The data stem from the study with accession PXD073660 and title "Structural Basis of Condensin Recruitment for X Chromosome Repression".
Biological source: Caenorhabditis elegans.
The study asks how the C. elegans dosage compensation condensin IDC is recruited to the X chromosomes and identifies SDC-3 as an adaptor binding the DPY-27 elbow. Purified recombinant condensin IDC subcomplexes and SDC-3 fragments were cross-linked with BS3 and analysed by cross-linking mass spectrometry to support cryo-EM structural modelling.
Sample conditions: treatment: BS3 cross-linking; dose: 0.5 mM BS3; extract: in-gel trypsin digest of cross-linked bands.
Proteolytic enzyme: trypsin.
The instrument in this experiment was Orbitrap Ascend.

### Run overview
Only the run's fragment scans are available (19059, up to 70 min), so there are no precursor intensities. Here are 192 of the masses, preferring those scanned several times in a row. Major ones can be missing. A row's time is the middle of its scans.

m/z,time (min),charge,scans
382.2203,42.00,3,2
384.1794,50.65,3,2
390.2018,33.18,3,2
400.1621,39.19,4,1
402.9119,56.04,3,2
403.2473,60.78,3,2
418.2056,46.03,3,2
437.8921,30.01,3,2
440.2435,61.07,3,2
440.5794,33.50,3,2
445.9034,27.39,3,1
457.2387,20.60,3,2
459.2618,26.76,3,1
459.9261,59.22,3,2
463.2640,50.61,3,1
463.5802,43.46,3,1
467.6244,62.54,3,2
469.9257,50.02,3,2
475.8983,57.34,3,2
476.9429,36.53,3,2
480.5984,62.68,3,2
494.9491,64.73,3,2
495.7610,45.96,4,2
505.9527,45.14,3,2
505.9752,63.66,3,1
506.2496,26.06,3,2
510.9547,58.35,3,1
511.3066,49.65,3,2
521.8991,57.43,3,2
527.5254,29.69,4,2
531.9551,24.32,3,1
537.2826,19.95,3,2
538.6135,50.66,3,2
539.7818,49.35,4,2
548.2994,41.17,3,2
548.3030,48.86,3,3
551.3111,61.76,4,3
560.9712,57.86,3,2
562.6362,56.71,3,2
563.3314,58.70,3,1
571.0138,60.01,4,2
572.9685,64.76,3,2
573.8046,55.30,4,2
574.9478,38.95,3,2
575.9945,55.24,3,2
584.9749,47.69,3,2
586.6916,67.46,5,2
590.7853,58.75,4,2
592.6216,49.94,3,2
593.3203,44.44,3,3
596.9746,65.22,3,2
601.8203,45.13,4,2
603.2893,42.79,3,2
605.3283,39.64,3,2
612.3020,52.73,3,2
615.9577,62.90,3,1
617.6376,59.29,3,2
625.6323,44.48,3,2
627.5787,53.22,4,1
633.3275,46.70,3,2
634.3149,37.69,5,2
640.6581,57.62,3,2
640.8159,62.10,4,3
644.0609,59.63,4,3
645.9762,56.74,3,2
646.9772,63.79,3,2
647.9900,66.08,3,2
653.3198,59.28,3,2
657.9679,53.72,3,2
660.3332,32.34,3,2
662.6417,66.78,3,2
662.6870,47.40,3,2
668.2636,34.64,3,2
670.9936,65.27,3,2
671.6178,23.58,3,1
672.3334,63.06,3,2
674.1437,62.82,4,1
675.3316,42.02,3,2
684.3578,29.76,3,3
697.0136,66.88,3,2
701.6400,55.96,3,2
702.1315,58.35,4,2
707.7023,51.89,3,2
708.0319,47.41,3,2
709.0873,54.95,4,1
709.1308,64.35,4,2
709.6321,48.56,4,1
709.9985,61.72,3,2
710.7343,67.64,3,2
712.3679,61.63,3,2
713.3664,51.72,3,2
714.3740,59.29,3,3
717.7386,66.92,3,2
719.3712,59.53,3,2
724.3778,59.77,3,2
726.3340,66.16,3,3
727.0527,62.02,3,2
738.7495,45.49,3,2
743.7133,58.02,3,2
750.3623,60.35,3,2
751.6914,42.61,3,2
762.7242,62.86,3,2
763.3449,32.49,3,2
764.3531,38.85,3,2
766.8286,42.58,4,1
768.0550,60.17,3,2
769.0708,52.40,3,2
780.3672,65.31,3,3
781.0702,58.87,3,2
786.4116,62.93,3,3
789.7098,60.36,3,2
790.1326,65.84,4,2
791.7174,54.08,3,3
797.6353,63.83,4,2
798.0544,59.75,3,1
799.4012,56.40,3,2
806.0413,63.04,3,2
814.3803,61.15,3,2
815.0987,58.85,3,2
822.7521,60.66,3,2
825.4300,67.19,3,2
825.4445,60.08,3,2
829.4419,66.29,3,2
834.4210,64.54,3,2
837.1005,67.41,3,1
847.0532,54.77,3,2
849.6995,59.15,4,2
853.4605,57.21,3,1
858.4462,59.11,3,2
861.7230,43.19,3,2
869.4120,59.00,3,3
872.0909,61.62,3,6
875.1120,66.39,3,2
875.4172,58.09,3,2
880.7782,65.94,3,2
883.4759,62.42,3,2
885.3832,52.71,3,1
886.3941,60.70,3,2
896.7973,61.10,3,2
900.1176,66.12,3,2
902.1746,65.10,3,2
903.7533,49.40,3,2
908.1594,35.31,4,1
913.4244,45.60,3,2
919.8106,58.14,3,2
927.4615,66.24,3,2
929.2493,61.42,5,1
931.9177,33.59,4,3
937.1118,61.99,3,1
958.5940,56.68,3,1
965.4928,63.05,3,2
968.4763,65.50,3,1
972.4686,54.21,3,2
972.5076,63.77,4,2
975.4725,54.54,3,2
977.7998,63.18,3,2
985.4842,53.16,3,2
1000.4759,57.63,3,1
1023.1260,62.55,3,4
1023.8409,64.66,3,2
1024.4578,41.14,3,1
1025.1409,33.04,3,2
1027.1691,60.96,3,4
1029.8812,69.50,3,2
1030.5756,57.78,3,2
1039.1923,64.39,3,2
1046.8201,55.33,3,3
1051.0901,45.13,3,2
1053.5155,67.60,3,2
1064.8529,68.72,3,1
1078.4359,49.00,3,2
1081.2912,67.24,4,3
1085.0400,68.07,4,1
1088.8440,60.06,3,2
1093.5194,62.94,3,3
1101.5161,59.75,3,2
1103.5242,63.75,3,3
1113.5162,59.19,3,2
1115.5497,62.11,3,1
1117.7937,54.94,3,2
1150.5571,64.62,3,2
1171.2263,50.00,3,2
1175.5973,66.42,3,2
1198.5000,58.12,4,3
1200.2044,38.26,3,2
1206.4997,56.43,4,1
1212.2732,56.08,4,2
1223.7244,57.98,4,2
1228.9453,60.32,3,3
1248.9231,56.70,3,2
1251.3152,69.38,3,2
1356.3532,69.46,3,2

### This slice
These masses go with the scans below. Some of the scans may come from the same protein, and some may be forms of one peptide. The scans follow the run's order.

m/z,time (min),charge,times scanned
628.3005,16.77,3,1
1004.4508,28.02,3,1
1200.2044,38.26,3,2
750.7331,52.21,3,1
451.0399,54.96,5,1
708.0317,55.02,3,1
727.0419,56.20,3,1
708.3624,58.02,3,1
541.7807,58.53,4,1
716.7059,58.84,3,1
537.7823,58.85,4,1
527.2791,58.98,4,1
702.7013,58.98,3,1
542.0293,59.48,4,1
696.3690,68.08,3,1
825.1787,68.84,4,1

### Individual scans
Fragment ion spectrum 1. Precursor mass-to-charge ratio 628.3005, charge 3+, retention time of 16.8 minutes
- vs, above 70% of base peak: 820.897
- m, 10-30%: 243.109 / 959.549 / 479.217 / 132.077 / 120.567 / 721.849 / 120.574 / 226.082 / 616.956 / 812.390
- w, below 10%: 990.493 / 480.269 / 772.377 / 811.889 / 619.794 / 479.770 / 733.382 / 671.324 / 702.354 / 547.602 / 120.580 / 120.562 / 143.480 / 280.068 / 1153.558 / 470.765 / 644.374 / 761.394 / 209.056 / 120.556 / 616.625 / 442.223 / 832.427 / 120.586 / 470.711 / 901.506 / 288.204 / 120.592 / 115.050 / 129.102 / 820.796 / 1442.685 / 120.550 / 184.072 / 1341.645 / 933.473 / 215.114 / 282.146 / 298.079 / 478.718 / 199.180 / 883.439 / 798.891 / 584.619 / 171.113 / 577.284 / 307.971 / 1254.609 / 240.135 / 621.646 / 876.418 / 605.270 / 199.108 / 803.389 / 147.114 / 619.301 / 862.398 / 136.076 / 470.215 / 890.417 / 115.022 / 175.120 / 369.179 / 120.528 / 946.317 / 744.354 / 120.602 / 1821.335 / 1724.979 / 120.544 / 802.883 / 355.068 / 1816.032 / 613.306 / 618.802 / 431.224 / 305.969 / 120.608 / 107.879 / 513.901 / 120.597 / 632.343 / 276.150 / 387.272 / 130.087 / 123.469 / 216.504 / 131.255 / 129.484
Proposed sequence: NQPTTSTYGTANTENRK (99%)
Source protein: Condensin complex subunit dpy-26 (dpy-26, G5EGE9)
Assignments:
mz,ion
129.102,y1-H2O
130.087,y1-NH3
136.076,imm. Y
147.114,y1
171.113,int PT-CO
199.108,int PT
215.114,a2
226.082,b2-NH3
243.109,b2
547.602,y15^3
577.284,y10^2
618.802,y11-H2O^2
619.301,y11-NH3^2
671.324,y12^2
721.849,y13^2
744.354,y6-NH3
761.394,y6
772.377,y14^2
811.889,y15-H2O^2
812.390,y15-NH3^2
820.897,y15^2
832.427,y7
876.418,y16-NH3^2
933.473,y8
990.493,y9
1153.558,y10
1254.609,y11
1341.645,y12
1442.685,y13

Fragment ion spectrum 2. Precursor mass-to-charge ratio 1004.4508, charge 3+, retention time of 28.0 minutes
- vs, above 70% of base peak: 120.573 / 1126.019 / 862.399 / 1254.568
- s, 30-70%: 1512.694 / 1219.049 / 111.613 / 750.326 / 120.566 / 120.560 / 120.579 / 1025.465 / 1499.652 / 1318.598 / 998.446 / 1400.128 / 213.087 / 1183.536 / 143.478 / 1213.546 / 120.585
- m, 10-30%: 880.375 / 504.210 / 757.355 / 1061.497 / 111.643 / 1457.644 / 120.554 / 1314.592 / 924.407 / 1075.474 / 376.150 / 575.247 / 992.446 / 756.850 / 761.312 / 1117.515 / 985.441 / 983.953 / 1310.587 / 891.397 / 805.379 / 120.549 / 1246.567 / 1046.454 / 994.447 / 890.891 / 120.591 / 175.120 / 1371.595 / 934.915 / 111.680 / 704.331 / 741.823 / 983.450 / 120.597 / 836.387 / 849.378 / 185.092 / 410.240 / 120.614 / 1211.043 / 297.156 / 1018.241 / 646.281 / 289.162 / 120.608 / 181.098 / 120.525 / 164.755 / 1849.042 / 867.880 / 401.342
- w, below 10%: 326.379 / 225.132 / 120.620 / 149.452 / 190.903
Proposed sequence: PDYQAADERPNNQPTTSTYGTANTENR (99%)
Source protein: Condensin complex subunit dpy-26 (dpy-26, G5EGE9)
Assignments:
mz,ion
175.120,y1
185.092,a2
213.087,b2
289.162,y2
376.150,b3
504.210,b4
575.247,b5
646.281,b6
704.331,y6
741.823,b13-NH3^2
750.326,b13^2
756.850,y14^2
757.355,y14^2 iso1
761.312,b7
805.379,y7
849.378,b15^2
862.399,y8
890.891,b16-H2O^2
891.397,b16-NH3^2
934.915,y17^2
983.450,y18^2
983.953,y18^2 iso1
998.446,p-H2O^3
1025.465,y9
1046.454,b9
1061.497,y19^2
1075.474,b19^2
1117.515,y20-NH3^2
1126.019,y20^2
1183.536,y21^2
1213.546,y11
1219.049,y22^2
1254.568,y23^2
1314.592,y12
1318.598,y24^2
1371.595,b12
1400.128,y25^2
1457.644,y26^2
1499.652,b13
1512.694,y14

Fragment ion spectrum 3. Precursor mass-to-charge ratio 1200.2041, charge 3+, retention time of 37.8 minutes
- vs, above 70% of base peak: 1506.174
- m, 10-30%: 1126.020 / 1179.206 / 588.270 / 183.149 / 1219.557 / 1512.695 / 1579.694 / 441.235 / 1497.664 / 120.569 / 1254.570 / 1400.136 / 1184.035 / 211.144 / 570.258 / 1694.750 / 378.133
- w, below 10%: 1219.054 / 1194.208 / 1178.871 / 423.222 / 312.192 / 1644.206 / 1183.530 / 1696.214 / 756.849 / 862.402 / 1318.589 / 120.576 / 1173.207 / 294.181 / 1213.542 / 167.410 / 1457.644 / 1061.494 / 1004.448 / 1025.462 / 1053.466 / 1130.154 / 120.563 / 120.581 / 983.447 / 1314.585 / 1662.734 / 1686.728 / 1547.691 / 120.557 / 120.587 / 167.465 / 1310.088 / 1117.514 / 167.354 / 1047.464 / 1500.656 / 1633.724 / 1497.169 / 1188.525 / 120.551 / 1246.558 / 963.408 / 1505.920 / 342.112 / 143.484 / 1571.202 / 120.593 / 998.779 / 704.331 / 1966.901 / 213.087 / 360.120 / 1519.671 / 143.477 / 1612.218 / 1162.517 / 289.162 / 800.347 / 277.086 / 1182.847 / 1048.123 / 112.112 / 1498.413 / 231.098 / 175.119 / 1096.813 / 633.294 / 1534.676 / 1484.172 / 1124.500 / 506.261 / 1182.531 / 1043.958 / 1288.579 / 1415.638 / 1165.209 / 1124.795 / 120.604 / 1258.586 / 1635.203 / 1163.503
Against scan 2, the neutral mass is about 587.26 Da heavier. Shared peaks include scan 2's y19^2, y20^2, y21^2, y22^2, y23^2, y24^2, y25^2 and y26^2. Moved by the same mass, divided by the ion's charge: that scan's b2 to 800.347 (b7 here), b3 to 963.408 (b8 here), b5 to 1162.517 (b10 here), b9 to 1633.724 (b14 here), b13^2 to 1043.958 (b18^2 here).
Proposed sequence: (+26.02)-ALTEM(+15.99)PDYQAADERPNNQPTTSTYGTANTENR (85%)
Source protein: Condensin complex subunit dpy-26 (dpy-26, G5EGE9)
Assignments:
mz,ion
175.119,y1
183.149,a2
211.144,b2
213.087,int PD
231.098,int TE
277.086,int EM(+15.99)
289.162,y2
294.181,b3-H2O
312.192,b3
360.120,int M(+15.99)PD
378.133,int TEM(+15.99)
423.222,b4-H2O
441.235,b4
570.258,b5-H2O
588.270,b5
633.294,y5
704.331,y6
756.849,y14^2
800.347,b7
862.402,y8
963.408,b8
983.447,y18^2
1025.462,y9
1043.958,b18^2
1061.494,y19^2
1117.514,y20-NH3^2
1126.020,y20^2
1130.154,y30^3
1162.517,b10
1178.871,p-CH4SO^3
1179.206,p-CH4SO^3 iso1
1183.530,y21^2
1184.035,y21^2 iso1
1194.208,p-H2O^3
1213.542,y11
1219.054,y22^2
1219.557,y22^2 iso1
1254.570,y23^2
1310.088,y24-NH3^2
1314.585,y12
1318.589,y24^2
1400.136,y25^2
1415.638,y13
1457.644,y26^2
1497.169,y27-H2O^2
1497.664,y27-NH3^2
1506.174,y27^2
1512.695,y14
1547.691,y28-CH4SO^2
1579.694,y28^2
1612.218,y29-CH4SO^2
1633.724,b14
1635.203,y29-H2O^2
1644.206,y29^2
1662.734,y30-CH4SO^2
1694.750,y30^2

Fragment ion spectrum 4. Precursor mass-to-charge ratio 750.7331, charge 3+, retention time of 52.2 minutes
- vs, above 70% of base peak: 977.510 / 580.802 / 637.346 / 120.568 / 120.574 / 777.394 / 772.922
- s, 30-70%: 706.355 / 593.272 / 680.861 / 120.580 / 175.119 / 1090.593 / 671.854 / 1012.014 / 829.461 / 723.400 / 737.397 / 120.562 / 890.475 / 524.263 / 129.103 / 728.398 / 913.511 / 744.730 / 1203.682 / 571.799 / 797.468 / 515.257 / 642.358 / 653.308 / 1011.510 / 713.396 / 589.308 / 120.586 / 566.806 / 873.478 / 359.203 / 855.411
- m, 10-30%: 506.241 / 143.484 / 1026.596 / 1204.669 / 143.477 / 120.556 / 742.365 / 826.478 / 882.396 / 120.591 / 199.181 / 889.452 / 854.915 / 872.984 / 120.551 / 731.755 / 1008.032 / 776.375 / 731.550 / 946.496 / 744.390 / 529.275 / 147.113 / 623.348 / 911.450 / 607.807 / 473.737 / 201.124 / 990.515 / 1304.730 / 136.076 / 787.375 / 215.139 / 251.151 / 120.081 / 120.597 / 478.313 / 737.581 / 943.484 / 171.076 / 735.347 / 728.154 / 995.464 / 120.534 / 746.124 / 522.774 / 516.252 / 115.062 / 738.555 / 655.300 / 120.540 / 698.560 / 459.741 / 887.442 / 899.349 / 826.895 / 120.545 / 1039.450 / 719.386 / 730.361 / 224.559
Proposed sequence: KVHINGC(+57.02)HTLLSLALSM(+15.99)PSR (99%)
Source protein: Condensin complex subunit dpy-26 (dpy-26, G5EGE9)
Assignments:
mz,ion
175.119,y1
201.124,int LS
215.139,int TL
251.151,int HI
359.203,y3
473.737,b8^2
478.313,b4
506.241,y4
515.257,b9-H2O^2
524.263,b9^2
529.275,y5-CH4SO
571.799,b10-H2O^2
580.802,b10^2
593.272,y5
637.346,b11^2
642.358,y6-CH4SO
671.854,b12-H2O^2
680.861,b12^2
706.355,y6
713.396,y7-CH4SO
728.398,b13-H2O^2
737.397,b13^2
744.730,p-H2O^3
772.922,b14^2
777.394,y7
826.478,y8-CH4SO
829.461,b15^2
872.984,b16^2
873.478,b16^2 iso1
890.475,y8
913.511,y9-CH4SO
943.484,y17^2
946.496,b17^2
977.510,y9
1012.014,y18^2
1026.596,y10-CH4SO
1090.593,y10
1203.682,y11
1304.730,y12

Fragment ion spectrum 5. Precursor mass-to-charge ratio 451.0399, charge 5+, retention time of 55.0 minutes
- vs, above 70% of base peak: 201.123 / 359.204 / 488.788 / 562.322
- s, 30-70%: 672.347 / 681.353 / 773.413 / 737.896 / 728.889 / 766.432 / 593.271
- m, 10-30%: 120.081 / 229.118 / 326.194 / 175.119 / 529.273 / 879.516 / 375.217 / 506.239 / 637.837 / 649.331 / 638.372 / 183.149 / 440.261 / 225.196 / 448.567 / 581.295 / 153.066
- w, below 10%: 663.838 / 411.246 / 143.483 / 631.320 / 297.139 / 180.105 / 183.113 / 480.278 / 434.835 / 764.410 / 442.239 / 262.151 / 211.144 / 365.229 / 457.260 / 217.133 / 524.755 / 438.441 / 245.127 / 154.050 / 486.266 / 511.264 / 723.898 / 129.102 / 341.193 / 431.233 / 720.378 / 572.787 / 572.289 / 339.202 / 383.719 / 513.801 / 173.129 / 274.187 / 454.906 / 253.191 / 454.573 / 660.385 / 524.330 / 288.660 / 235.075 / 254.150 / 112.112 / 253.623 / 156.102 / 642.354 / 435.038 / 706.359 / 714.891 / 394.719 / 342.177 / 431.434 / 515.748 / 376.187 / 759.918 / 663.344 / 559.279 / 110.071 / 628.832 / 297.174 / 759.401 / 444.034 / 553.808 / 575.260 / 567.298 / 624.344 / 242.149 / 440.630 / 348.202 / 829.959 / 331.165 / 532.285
Relative to scan 4, the neutral mass is about 0.99 Da heavier. The peaks in common include that scan's y1, y3, y4, y5 and y6. Shifted by that mass, divided by the ion's charge: that scan's b9^2 to 524.755, b10^2 to 581.295, b11^2 to 637.837, b12^2 to 681.353, b13^2 to 737.896.
Proposed sequence: KVHIN(+0.98)GC(+57.02)HTLLSLALSM(+15.99)PSR (95%)
Source protein: Condensin complex subunit dpy-26 (dpy-26, G5EGE9)
Assignments:
mz,ion
110.071,imm. H
175.119,y1
180.105,y3^2
211.144,b2-NH3
245.127,y2-NH3
253.623,y4^2
262.151,y2
288.660,b5-NH3^2
297.139,y5^2
297.174,b5^2
341.193,y3-H2O
342.177,y3-NH3
348.202,b3-NH3
359.204,y3
365.229,b3
442.239,y4-CH4SO
454.573,b12^3
454.906,b12^3 iso1
506.239,y4
515.748,b9-H2O^2
524.755,b9^2
529.273,y5-CH4SO
572.289,b10-H2O^2
572.787,b10-NH3^2
575.260,y5-H2O
581.295,b10^2
593.271,y5
628.832,b11-H2O^2
637.837,b11^2
642.354,y6-CH4SO
672.347,b12-H2O^2
681.353,b12^2
706.359,y6
728.889,b13-H2O^2
737.896,b13^2
764.410,b14-H2O^2
773.413,b14^2
829.959,b15^2

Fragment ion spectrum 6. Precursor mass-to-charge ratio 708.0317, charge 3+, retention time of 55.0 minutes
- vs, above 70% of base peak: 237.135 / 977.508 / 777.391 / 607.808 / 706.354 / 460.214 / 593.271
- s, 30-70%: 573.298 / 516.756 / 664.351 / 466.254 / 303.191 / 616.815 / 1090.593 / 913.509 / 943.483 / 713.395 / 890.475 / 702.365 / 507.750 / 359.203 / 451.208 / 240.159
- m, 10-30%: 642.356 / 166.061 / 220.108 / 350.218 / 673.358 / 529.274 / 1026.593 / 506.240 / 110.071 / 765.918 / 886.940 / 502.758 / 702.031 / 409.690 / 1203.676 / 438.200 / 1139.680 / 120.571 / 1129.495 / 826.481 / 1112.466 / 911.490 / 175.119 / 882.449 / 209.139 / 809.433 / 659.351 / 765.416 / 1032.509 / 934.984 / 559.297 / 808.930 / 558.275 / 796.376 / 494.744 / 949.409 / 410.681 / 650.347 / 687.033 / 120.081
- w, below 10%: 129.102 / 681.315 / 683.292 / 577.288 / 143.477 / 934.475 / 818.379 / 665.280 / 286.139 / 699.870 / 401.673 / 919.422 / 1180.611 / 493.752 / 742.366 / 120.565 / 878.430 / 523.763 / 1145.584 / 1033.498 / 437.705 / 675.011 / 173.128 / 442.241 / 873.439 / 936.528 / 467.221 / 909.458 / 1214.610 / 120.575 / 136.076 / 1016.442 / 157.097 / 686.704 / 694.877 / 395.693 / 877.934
Compared with scan 4, the neutral mass is about 128.10 Da lighter. The peaks in common include scan 4's y5, y6, y7, y8, y9, y10, y11 and y17^2. Shifted by that mass, divided by the ion's charge: that scan's b4 to 350.218 (b3 here), b8^2 to 409.690 (b7^2 here), b9^2 to 460.214 (b8^2 here), b10^2 to 516.756 (b9^2 here), b11^2 to 573.298 (b10^2 here).
Proposed sequence: VHINGC(+57.02)HTLLSLALSM(+15.99)PSR (99%)
Source protein: Condensin complex subunit dpy-26 (dpy-26, G5EGE9)
Assignments:
mz,ion
110.071,imm. H
175.119,y1
209.139,a2
237.135,b2
350.218,b3
359.203,y3
409.690,b7^2
442.241,y4-CH4SO
451.208,b8-H2O^2
460.214,b8^2
506.240,y4
507.750,b9-H2O^2
516.756,b9^2
529.274,y5-CH4SO
573.298,b10^2
593.271,y5
607.808,b11-H2O^2
616.815,b11^2
642.356,y6-CH4SO
664.351,b12-H2O^2
673.358,b12^2
675.011,y18^3
681.315,b6
686.704,p-CH4SO^3
687.033,p-CH4SO^3 iso1
699.870,b13-H2O^2
702.031,p-H2O^3
702.365,p-NH3^3
706.354,y6
713.395,y7-CH4SO
765.416,b14^2
765.918,b14^2 iso1
777.391,y7
808.930,b15^2
809.433,b15^2 iso1
818.379,b7
826.481,y8-CH4SO
877.934,y16-H2O^2
878.430,y16-NH3^2
882.449,b16^2
886.940,y16^2
890.475,y8
911.490,y17-CH4SO^2
913.509,y9-CH4SO
919.422,b8
934.475,y17-H2O^2
934.984,y17-H2O^2 iso1
943.483,y17^2
977.508,y9
1026.593,y10-CH4SO
1032.509,b9
1090.593,y10
1139.680,y11-CH4SO
1145.584,b10
1203.676,y11
1214.610,b11-H2O

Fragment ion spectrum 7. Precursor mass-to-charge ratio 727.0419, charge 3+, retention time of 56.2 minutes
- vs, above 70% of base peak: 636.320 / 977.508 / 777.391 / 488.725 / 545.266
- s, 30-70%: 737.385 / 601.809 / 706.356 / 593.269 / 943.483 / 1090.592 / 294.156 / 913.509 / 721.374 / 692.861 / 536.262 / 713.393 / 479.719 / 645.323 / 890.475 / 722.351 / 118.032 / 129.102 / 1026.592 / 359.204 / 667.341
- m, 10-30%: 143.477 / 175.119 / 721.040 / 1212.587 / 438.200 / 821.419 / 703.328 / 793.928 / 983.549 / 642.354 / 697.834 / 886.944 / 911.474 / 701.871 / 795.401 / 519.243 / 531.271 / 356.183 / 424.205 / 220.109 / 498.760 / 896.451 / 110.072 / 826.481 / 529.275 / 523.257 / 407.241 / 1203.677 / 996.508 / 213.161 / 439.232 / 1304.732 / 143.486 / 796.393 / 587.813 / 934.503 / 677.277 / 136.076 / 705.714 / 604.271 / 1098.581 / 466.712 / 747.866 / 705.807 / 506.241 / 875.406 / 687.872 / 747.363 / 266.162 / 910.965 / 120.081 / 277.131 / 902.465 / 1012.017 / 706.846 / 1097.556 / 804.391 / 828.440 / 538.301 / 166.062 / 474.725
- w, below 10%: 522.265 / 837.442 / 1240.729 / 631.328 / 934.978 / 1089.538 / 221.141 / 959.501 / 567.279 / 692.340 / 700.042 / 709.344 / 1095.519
Proposed sequence: (+57.02)-VHINGC(+57.02)HTLLSLALSM(+15.99)PSR (40%); else VH(+57.02)INGC(+57.02)HTLLSLALSM(+15.99)PSR (40%)
These differ only in where the modification sits.
Source protein: Condensin complex subunit dpy-26 (dpy-26, G5EGE9)
Assignments for the leading candidate:
mz,ion
110.072,imm. H
129.102,a1
175.119,y1
266.162,a2
294.156,b2
359.204,y3
407.241,b3
438.200,b7^2
479.719,b8-H2O^2
488.725,b8^2
506.241,y4
529.275,y5-CH4SO
536.262,b9-H2O^2
545.266,b9^2
593.269,y5
601.809,b10^2
636.320,b11-H2O^2
642.354,y6-CH4SO
645.323,b11^2
692.861,b12-H2O^2
701.871,b12^2
705.714,p-CH4SO^3
706.356,y6
713.393,y7-CH4SO
721.040,p-H2O^3
721.374,p-NH3^3
737.385,b13^2
777.391,y7
793.928,b14^2
826.481,y8-CH4SO
828.440,b15-H2O^2
837.442,b15^2
886.944,y16^2
890.475,y8
910.965,b16^2
911.474,b16^2 iso1
913.509,y9-CH4SO
934.978,y17-NH3^2
943.483,y17^2
977.508,y9
1012.017,y18^2
1026.592,y10-CH4SO
1089.538,b9
1090.592,y10
1203.677,y11
1240.729,y12-CH4SO
1304.732,y12

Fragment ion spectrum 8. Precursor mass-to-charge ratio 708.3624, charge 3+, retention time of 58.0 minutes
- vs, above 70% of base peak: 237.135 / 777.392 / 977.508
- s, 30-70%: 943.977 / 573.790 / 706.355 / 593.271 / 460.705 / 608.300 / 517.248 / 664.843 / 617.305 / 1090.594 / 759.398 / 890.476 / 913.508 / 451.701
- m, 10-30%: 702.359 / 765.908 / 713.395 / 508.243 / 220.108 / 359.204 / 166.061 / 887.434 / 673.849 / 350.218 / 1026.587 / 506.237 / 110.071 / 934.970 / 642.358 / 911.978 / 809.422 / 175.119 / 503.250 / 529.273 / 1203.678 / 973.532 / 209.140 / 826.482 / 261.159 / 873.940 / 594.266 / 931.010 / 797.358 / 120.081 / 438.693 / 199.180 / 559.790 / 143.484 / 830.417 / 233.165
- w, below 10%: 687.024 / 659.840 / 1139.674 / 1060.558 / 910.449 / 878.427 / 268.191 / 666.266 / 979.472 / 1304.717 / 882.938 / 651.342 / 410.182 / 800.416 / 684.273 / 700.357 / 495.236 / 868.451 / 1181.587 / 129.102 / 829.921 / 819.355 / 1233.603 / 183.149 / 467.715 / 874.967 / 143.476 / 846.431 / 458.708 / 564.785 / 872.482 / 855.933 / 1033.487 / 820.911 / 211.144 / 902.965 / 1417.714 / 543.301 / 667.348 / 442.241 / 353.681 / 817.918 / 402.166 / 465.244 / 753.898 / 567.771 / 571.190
Relative to scan 6, the neutral mass is about 0.99 Da heavier. Shared peaks include that scan's y4, y5, y6, y7, y8, y9, y10 and y11. Shifted by that mass, divided by the ion's charge: that scan's b7 to 819.355, b7^2 to 410.182, b8^2 to 460.705, b9 to 1033.487, b9^2 to 517.248.
Proposed sequence: VHIN(+0.98)GC(+57.02)HTLLSLALSM(+15.99)PSR (99%)
Source protein: Condensin complex subunit dpy-26 (dpy-26, G5EGE9)
Assignments:
mz,ion
110.071,imm. H
175.119,y1
209.140,a2
237.135,b2
350.218,b3
353.681,y6^2
359.204,y3
410.182,b7^2
442.241,y4-CH4SO
451.701,b8-H2O^2
460.705,b8^2
465.244,b4
506.237,y4
508.243,b9-H2O^2
517.248,b9^2
529.273,y5-CH4SO
564.785,b10-H2O^2
573.790,b10^2
593.271,y5
608.300,b11-H2O^2
617.305,b11^2
642.358,y6-CH4SO
664.843,b12-H2O^2
673.849,b12^2
700.357,b13-H2O^2
702.359,p-H2O^3
706.355,y6
713.395,y7-CH4SO
765.908,b14^2
777.392,y7
800.416,b15-H2O^2
809.422,b15^2
819.355,b7
820.911,y15-H2O^2
826.482,y8-CH4SO
829.921,y15^2
830.417,y15^2 iso1
873.940,b16-H2O^2
878.427,y16-H2O^2
882.938,b16^2
887.434,y16^2
890.476,y8
911.978,y17-CH4SO^2
913.508,y9-CH4SO
934.970,y17-H2O^2
943.977,y17^2
977.508,y9
1026.587,y10-CH4SO
1033.487,b9
1090.594,y10
1139.674,y11-CH4SO
1203.678,y11
1233.603,b11
1304.717,y12
1417.714,b13

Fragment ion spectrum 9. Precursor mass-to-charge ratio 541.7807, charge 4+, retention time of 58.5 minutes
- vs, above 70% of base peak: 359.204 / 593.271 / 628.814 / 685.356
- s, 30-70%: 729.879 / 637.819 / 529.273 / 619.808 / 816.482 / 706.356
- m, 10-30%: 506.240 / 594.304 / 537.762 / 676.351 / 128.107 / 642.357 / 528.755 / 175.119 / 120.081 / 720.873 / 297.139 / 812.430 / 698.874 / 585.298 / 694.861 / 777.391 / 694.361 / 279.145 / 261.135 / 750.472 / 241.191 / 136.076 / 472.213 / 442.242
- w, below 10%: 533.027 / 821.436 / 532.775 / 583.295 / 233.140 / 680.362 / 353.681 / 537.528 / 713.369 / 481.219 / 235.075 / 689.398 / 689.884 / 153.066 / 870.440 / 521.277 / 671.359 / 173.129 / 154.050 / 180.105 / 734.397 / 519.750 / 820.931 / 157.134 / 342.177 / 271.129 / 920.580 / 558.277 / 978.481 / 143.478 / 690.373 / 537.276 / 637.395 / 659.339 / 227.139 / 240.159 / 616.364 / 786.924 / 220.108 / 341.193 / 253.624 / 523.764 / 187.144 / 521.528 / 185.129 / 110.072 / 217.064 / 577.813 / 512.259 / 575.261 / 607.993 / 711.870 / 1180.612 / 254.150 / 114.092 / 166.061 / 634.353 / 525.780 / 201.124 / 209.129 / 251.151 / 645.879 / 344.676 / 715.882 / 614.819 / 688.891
Relative to scan 6, the neutral mass is about 42.02 Da heavier. The peaks in common include that scan's y1, y3, y4, y5, y6 and y7. Shifted by that mass, divided by the ion's charge: scan 6's b8^2 to 481.219, b9^2 to 537.762, b10^2 to 594.304, b11^2 to 637.819, b12^2 to 694.361.
Proposed sequence: (+42.01)-VHINGC(+57.02)HTLLSLALSM(+15.99)PSR (85%)
Source protein: Condensin complex subunit dpy-26 (dpy-26, G5EGE9)
Assignments:
mz,ion
110.072,imm. H
114.092,a1
157.134,int LA-CO
173.129,int LS-CO
175.119,y1
180.105,y3^2
185.129,int LA
201.124,int LS
217.064,int SM(+15.99)-H2O
235.075,int SM(+15.99)
251.151,a2
253.624,y4^2
261.135,b2-H2O
279.145,b2
297.139,y5^2
341.193,y3-H2O
342.177,y3-NH3
344.676,y6-H2O^2
353.681,y6^2
359.204,y3
442.242,y4-CH4SO
472.213,b8-H2O^2
481.219,b8^2
506.240,y4
525.780,p-CH4SO^4
528.755,b9-H2O^2
529.273,y5-CH4SO
537.276,p-H2O^4
537.528,p-NH3^4
537.762,b9^2
575.261,y5-H2O
585.298,b10-H2O^2
593.271,y5
594.304,b10^2
628.814,b11-H2O^2
637.819,b11^2
642.357,y6-CH4SO
685.356,b12-H2O^2
694.361,b12^2
694.861,b12^2 iso1
706.356,y6
720.873,b13-H2O^2
729.879,b13^2
777.391,y7
820.931,b15-H2O^2
821.436,b15-H2O^2 iso1

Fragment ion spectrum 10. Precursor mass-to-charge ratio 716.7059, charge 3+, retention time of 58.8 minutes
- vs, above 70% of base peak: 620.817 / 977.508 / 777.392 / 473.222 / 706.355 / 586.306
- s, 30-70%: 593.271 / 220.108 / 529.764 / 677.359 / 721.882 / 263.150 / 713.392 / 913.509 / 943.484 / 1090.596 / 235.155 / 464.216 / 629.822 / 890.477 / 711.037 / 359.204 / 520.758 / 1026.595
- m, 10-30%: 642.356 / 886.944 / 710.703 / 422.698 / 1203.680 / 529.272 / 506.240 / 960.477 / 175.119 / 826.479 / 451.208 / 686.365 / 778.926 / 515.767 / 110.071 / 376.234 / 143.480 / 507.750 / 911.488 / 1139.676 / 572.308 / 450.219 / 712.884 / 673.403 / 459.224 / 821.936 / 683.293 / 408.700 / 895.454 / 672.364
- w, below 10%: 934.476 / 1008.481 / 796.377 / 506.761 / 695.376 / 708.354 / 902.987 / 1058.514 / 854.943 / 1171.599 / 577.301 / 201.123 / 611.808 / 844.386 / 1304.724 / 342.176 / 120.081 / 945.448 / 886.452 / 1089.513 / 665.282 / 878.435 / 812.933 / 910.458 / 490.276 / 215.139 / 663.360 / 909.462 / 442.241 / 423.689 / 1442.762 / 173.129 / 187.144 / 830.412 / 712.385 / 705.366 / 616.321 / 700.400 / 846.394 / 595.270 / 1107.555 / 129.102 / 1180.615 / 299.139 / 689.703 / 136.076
Compared with scan 6, this peptide measures about 26.02 Da heavier. Recurring here: that scan's y6, y7, y8, y9, y10, y11, y16^2 and y17^2. Moved by the same mass, divided by the ion's charge: scan 6's b2 to 263.150, b3 to 376.234, b7 to 844.386, b7^2 to 422.698, b8^2 to 473.222.
Proposed sequence: (+26.02)-VHINGC(+57.02)HTLLSLALSM(+15.99)PSR (85%)
Source protein: Condensin complex subunit dpy-26 (dpy-26, G5EGE9)
Assignments:
mz,ion
110.071,imm. H
173.129,int LS-CO
175.119,y1
187.144,int TL-CO
201.123,int LS
215.139,int TL
235.155,a2
263.150,b2
342.176,y3-NH3
359.204,y3
376.234,b3
422.698,b7^2
442.241,y4-CH4SO
464.216,b8-H2O^2
473.222,b8^2
490.276,b4
506.240,y4
520.758,b9-H2O^2
529.272,y5-CH4SO
529.764,b9^2
577.301,b10-H2O^2
586.306,b10^2
593.271,y5
620.817,b11-H2O^2
629.822,b11^2
642.356,y6-CH4SO
677.359,b12-H2O^2
686.365,b12^2
695.376,p-CH4SO^3
706.355,y6
710.703,p-H2O^3
711.037,p-NH3^3
712.385,y13-H2O^2
712.884,b13-H2O^2
713.392,y7-CH4SO
721.882,b13^2
777.392,y7
812.933,b15-H2O^2
821.936,b15^2
826.479,y8-CH4SO
844.386,b7
854.943,y16-CH4SO^2
878.435,y16-NH3^2
886.452,b16-H2O^2
886.944,y16^2
890.477,y8
895.454,b16^2
911.488,y17-CH4SO^2
913.509,y9-CH4SO
934.476,y17-H2O^2
943.484,y17^2
960.477,y9-NH3
977.508,y9
1026.595,y10-CH4SO
1058.514,b9
1090.596,y10
1139.676,y11-CH4SO
1171.599,b10
1203.680,y11
1304.724,y12
1442.762,b13

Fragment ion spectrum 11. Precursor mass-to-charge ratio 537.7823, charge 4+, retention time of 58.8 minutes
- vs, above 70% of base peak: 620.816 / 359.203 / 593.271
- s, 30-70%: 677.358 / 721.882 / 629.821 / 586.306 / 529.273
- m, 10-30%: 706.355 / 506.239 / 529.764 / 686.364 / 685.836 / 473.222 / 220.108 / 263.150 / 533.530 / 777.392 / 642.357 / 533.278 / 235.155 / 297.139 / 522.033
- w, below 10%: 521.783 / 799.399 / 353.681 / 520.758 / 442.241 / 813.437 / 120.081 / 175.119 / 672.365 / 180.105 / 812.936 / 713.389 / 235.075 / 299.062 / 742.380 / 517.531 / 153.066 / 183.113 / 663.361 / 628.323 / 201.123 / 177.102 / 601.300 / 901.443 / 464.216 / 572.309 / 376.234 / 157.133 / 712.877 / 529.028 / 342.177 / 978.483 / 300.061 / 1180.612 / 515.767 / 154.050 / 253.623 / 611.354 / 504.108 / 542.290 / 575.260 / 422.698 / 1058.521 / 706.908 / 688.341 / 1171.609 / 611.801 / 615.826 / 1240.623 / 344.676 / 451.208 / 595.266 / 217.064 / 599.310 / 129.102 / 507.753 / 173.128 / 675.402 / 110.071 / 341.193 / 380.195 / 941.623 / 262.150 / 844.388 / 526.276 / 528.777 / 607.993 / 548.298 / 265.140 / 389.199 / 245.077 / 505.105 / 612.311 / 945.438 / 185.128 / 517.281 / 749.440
The same neutral mass as scan 10, in a different charge state and at about the same time. Recurring here: scan 10's b12^2, b13^2, y1, y3, y4, y5, y6 and y7.
Proposed sequence: (+26.02)-VHINGC(+57.02)HTLLSLALSM(+15.99)PSR (90%)
Source protein: Condensin complex subunit dpy-26 (dpy-26, G5EGE9)
Assignments:
mz,ion
110.071,imm. H
157.133,int LA-CO
173.128,int LS-CO
175.119,y1
180.105,y3^2
183.113,int LS-H2O
185.128,int LA
201.123,int LS
217.064,int SM(+15.99)-H2O
235.075,int SM(+15.99)
235.155,a2
253.623,y4^2
262.150,y2
263.150,b2
265.140,y5-CH4SO^2
297.139,y5^2
341.193,y3-H2O
342.177,y3-NH3
344.676,y6-H2O^2
353.681,y6^2
359.203,y3
376.234,b3
380.195,y7-H2O^2
389.199,y7^2
422.698,b7^2
442.241,y4-CH4SO
464.216,b8-H2O^2
473.222,b8^2
506.239,y4
520.758,b9-H2O^2
521.783,p-CH4SO^4
522.033,p-CH4SO^4 iso1
529.273,y5-CH4SO
529.764,b9^2
533.278,p-H2O^4
533.530,p-NH3^4
548.298,b15^3
575.260,y5-H2O
586.306,b10^2
593.271,y5
620.816,b11-H2O^2
629.821,b11^2
642.357,y6-CH4SO
677.358,b12-H2O^2
686.364,b12^2
688.341,y6-H2O
706.355,y6
712.877,b13-H2O^2
713.389,y7-CH4SO
721.882,b13^2
777.392,y7
812.936,b15-H2O^2
813.437,b15-H2O^2 iso1
844.388,b7
945.438,b8
1058.521,b9
1171.609,b10
1240.623,b11-H2O

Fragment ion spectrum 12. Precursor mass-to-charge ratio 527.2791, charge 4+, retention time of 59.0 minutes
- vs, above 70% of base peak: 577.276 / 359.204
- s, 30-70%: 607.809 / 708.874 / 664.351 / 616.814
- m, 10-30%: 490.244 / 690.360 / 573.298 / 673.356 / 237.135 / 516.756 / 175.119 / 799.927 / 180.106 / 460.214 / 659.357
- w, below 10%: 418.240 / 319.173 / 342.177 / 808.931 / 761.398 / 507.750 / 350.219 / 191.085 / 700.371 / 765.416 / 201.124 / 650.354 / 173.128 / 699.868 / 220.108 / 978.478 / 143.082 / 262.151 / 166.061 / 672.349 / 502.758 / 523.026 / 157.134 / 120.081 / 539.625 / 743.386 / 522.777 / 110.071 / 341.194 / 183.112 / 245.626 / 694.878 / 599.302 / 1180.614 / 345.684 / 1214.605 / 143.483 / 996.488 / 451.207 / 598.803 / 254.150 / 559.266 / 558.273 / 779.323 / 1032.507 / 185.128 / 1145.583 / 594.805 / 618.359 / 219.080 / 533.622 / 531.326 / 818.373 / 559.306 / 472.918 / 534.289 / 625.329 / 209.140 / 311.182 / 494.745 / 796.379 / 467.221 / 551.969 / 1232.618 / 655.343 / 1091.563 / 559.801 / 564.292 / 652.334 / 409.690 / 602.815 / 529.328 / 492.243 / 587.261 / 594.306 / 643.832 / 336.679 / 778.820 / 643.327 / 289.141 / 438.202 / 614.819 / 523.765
Compared with scan 6, this peptide measures about 15.99 Da lighter. Recurring here: scan 6's b10, b10^2, b11^2, b12^2, b14^2, b15^2, y1 and y3. Shifted by that mass: that scan's y4 to 490.244, y5 to 577.276, y6 to 690.360, y7 to 761.398.
Proposed sequence: VHINGC(+57.02)HTLLSLALSMPSR (99%)
Source protein: Condensin complex subunit dpy-26 (dpy-26, G5EGE9)
Assignments:
mz,ion
110.071,imm. H
157.134,int LA-CO
173.128,int LS-CO
175.119,y1
180.106,y3^2
183.112,int LS-H2O
185.128,int LA
191.085,int SM-CO
201.124,int LS
209.140,a2
219.080,int SM
237.135,b2
245.626,y4^2
262.151,y2
289.141,y5^2
336.679,y6-H2O^2
341.194,y3-H2O
342.177,y3-NH3
345.684,y6^2
350.219,b3
359.204,y3
409.690,b7^2
451.207,b8-H2O^2
460.214,b8^2
472.918,b13^3
490.244,y4
507.750,b9-H2O^2
516.756,b9^2
522.777,p-H2O^4
523.026,p-NH3^4
539.625,b15^3
559.266,y5-H2O
564.292,b10-H2O^2
573.298,b10^2
577.276,y5
607.809,b11-H2O^2
616.814,b11^2
664.351,b12-H2O^2
672.349,y6-H2O
673.356,b12^2
690.360,y6
699.868,b13-H2O^2
700.371,b13-H2O^2 iso1
708.874,b13^2
743.386,y7-H2O
761.398,y7
765.416,b14^2
799.927,b15-H2O^2
808.931,b15^2
818.373,b7
1032.507,b9
1145.583,b10
1214.605,b11-H2O
1232.618,b11

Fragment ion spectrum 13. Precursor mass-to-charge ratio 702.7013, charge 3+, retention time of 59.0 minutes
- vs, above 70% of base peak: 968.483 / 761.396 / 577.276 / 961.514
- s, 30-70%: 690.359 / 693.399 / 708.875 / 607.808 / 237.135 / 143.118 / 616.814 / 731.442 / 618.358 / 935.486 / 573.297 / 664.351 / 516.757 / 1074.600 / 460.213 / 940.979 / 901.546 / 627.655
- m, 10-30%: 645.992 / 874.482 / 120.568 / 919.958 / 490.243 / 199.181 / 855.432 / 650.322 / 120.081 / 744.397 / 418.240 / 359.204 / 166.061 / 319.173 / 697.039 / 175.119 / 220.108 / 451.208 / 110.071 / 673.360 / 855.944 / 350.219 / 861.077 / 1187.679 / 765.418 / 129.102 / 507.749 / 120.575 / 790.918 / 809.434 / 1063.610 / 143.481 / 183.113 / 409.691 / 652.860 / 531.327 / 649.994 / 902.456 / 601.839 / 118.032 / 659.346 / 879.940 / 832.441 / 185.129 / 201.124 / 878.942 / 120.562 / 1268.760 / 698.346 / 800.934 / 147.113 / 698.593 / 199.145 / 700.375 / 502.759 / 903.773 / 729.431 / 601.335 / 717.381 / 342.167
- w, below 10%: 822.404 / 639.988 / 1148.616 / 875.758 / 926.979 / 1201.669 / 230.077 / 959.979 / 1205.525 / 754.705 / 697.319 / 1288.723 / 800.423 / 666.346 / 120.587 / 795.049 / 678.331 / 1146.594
Same neutral mass as scan 12, at another charge and at about the same time. The peaks in common include scan 12's b13^2, b14^2, y1, y3, y4, y5, y6 and y7.
Proposed sequence: VHINGC(+57.02)HTLLSLALSMPSR (99%)
Source protein: Condensin complex subunit dpy-26 (dpy-26, G5EGE9)
Assignments:
mz,ion
110.071,imm. H
175.119,y1
183.113,int LS-H2O
185.129,int LA
201.124,int LS
237.135,b2
350.219,b3
359.204,y3
409.691,b7^2
451.208,b8-H2O^2
460.213,b8^2
490.243,y4
507.749,b9-H2O^2
516.757,b9^2
573.297,b10^2
577.276,y5
607.808,b11-H2O^2
616.814,b11^2
664.351,b12-H2O^2
673.360,b12^2
690.359,y6
708.875,b13^2
761.396,y7
765.418,b14^2
800.423,b15-NH3^2
874.482,y8
878.942,y16^2
926.979,y17-NH3^2
935.486,y17^2
961.514,y9
1074.600,y10
1187.679,y11
1288.723,y12

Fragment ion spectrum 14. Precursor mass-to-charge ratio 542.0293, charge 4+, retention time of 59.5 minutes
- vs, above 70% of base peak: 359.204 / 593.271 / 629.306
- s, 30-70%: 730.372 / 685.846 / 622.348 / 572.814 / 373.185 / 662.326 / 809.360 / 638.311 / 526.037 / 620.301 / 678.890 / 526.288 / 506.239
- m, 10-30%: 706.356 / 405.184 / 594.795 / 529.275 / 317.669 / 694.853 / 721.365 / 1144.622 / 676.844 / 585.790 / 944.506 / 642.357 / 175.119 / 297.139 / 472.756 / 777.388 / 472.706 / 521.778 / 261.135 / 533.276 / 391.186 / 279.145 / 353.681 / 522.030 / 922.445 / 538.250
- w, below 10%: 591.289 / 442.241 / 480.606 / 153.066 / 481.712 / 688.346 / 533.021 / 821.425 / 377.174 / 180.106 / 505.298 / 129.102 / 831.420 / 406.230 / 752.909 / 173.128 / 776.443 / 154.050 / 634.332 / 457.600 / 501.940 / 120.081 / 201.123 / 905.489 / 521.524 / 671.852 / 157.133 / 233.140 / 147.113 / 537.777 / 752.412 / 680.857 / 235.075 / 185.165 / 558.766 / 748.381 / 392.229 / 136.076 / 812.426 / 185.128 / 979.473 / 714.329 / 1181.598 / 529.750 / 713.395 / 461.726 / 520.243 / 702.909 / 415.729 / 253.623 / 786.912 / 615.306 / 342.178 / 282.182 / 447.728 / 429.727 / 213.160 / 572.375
Relative to scan 6, this peptide measures about 43.01 Da heavier. The peaks in common include that scan's y1, y3, y4, y5, y6 and y7. Moved by the same mass, divided by the ion's charge: scan 6's b8^2 to 481.712, b9^2 to 538.250, b10^2 to 594.795, b11^2 to 638.311, b12^2 to 694.853.
Proposed sequence: (+43.01)-VHINGC(+57.02)HTLLSLALSM(+15.99)PSR (85%)
Source protein: Condensin complex subunit dpy-26 (dpy-26, G5EGE9)
Assignments:
mz,ion
157.133,int LA-CO
173.128,int LS-CO
175.119,y1
180.106,y3^2
185.128,int LA
201.123,int LS
235.075,int SM(+15.99)
253.623,y4^2
297.139,y5^2
342.178,y3-NH3
353.681,y6^2
359.204,y3
442.241,y4-CH4SO
472.706,b8-H2O^2
481.712,b8^2
506.239,y4
529.275,y5-CH4SO
529.750,b9-NH3^2
537.777,p-NH3^4
538.250,b9^2
585.790,b10-H2O^2
593.271,y5
594.795,b10^2
629.306,b11-H2O^2
638.311,b11^2
642.357,y6-CH4SO
685.846,b12-H2O^2
688.346,y6-H2O
694.853,b12^2
706.356,y6
713.395,y7-CH4SO
721.365,b13-H2O^2
730.372,b13^2
777.388,y7
786.912,b14^2
821.425,b15-H2O^2

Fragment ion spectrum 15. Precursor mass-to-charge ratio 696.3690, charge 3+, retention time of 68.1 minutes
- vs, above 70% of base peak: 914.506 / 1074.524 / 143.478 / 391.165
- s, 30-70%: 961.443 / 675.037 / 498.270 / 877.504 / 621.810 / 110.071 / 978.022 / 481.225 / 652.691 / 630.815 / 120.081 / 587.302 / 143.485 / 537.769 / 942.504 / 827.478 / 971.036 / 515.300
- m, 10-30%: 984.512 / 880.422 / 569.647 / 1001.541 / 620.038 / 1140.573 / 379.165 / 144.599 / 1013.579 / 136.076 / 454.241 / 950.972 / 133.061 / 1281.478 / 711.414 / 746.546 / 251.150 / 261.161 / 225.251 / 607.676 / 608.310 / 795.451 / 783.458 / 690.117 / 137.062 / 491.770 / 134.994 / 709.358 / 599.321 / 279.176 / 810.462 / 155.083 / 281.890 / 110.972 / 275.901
Proposed sequence: M(+15.99)GETVRPSSIVSFLLHIAN (90%)
Source protein: Condensin complex subunit dpy-26 (dpy-26, G5EGE9)
Assignments:
mz,ion
110.071,imm. H
120.081,imm. F
133.061,y1
251.150,int LH
261.161,int FL
454.241,y4
481.225,b9^2
537.769,b10^2
587.302,b11^2
621.810,b12-H2O^2
630.815,b12^2
675.037,p-CH4SO^3
827.478,y7
877.504,y16^2
914.506,y8
942.504,b17^2
961.443,b9
978.022,b18^2
1013.579,y9
1074.524,b10

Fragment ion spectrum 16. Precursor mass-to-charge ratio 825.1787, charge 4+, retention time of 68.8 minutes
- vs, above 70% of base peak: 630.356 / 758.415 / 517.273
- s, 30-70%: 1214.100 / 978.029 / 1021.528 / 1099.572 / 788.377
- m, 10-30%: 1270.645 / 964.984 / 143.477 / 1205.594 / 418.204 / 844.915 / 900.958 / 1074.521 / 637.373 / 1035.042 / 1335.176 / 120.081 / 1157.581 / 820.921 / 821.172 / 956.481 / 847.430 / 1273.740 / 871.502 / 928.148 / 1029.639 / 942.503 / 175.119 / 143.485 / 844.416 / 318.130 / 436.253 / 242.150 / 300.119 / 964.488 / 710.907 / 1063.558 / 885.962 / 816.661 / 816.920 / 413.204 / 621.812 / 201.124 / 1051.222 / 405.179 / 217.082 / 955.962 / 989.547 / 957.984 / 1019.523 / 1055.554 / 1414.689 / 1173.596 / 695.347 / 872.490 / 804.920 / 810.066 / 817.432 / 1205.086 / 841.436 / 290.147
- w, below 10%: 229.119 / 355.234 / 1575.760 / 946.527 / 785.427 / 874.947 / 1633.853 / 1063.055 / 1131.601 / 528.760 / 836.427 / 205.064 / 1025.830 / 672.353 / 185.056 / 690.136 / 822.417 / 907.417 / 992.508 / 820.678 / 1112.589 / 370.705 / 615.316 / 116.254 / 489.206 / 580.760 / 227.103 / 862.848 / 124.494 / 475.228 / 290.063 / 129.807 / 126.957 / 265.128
Relative to scan 15, the neutral mass is about 1210.60 Da heavier. The peaks in common include that scan's b10, b17^2 and b18^2.
Proposed sequence: M(+15.99)GETVRPSSIVSFLLHIANENN(+0.98)LQIVQDR (55%); else M(+15.99)GETVRPSSIVSFLLHIANEN(+0.98)NLQIVQDR (35%); else M(+15.99)GETVRPSSIVSFLLHIAN(+0.98)ENNLQIVQDR (5%)
These differ only in where the modification sits.
Source protein: Condensin complex subunit dpy-26 (dpy-26, G5EGE9)
Assignments for the leading candidate:
mz,ion
120.081,imm. F
175.119,y1
201.124,int TV
205.064,b2
229.119,int N(+0.98)L
242.150,int LQ
290.147,y2
355.234,int LQI
370.705,y6-H2O^2
418.204,y3
436.253,y7^2
517.273,y4
528.760,b10-H2O^2
615.316,y10^2
621.812,b12-H2O^2
630.356,y5
695.347,b13-H2O^2
758.415,y6
817.432,b15^2
820.678,p-H2O^4
820.921,p-NH3^4
821.172,p-NH3^4 iso1
847.430,b23^3
871.502,y7
885.962,b16^2
942.503,b17^2
978.029,b18^2
1035.042,b19^2
1063.055,y18^2
1063.558,y18^2 iso1
1074.521,b10
1099.572,b20^2
1112.589,y19^2
1173.596,b11
1205.086,b22-H2O^2
1205.594,b22-NH3^2
1214.100,b22^2
1270.645,b23^2
1414.689,y12
1633.853,b15

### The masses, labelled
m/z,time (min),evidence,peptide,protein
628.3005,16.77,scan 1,NQPTTSTYGTANTENRK,dpy-26
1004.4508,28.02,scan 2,PDYQAADERPNNQPTTSTYGTANTENR,dpy-26
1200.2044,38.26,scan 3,(+26.02)-ALTEM(+15.99)PDYQAADERPNNQPTTSTYGTANTENR,dpy-26
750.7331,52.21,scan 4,KVHINGC(+57.02)HTLLSLALSM(+15.99)PSR,dpy-26
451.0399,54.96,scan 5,KVHIN(+0.98)GC(+57.02)HTLLSLALSM(+15.99)PSR,dpy-26
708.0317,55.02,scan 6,VHINGC(+57.02)HTLLSLALSM(+15.99)PSR,dpy-26
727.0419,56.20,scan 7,(+57.02)-VHINGC(+57.02)HTLLSLALSM(+15.99)PSR (site uncertain),dpy-26
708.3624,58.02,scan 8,VHIN(+0.98)GC(+57.02)HTLLSLALSM(+15.99)PSR,dpy-26
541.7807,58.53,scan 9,(+42.01)-VHINGC(+57.02)HTLLSLALSM(+15.99)PSR,dpy-26
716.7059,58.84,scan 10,(+26.02)-VHINGC(+57.02)HTLLSLALSM(+15.99)PSR,dpy-26
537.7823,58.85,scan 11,(+26.02)-VHINGC(+57.02)HTLLSLALSM(+15.99)PSR,dpy-26
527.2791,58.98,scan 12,VHINGC(+57.02)HTLLSLALSMPSR,dpy-26
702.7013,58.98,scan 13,VHINGC(+57.02)HTLLSLALSMPSR,dpy-26
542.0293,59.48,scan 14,(+43.01)-VHINGC(+57.02)HTLLSLALSM(+15.99)PSR,dpy-26
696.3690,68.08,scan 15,M(+15.99)GETVRPSSIVSFLLHIAN,dpy-26
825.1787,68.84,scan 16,M(+15.99)GETVRPSSIVSFLLHIANENN(+0.98)LQIVQDR (site uncertain),dpy-26

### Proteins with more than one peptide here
- Scans 1, 2, 3, 4, 5, 6, 7, 8, 9, 10, 11, 12, 13, 14, 15 and 16: 7 peptides of Condensin complex subunit dpy-26 (dpy-26, G5EGE9). These scans cover residues 1091-1171 of its 1263 residues.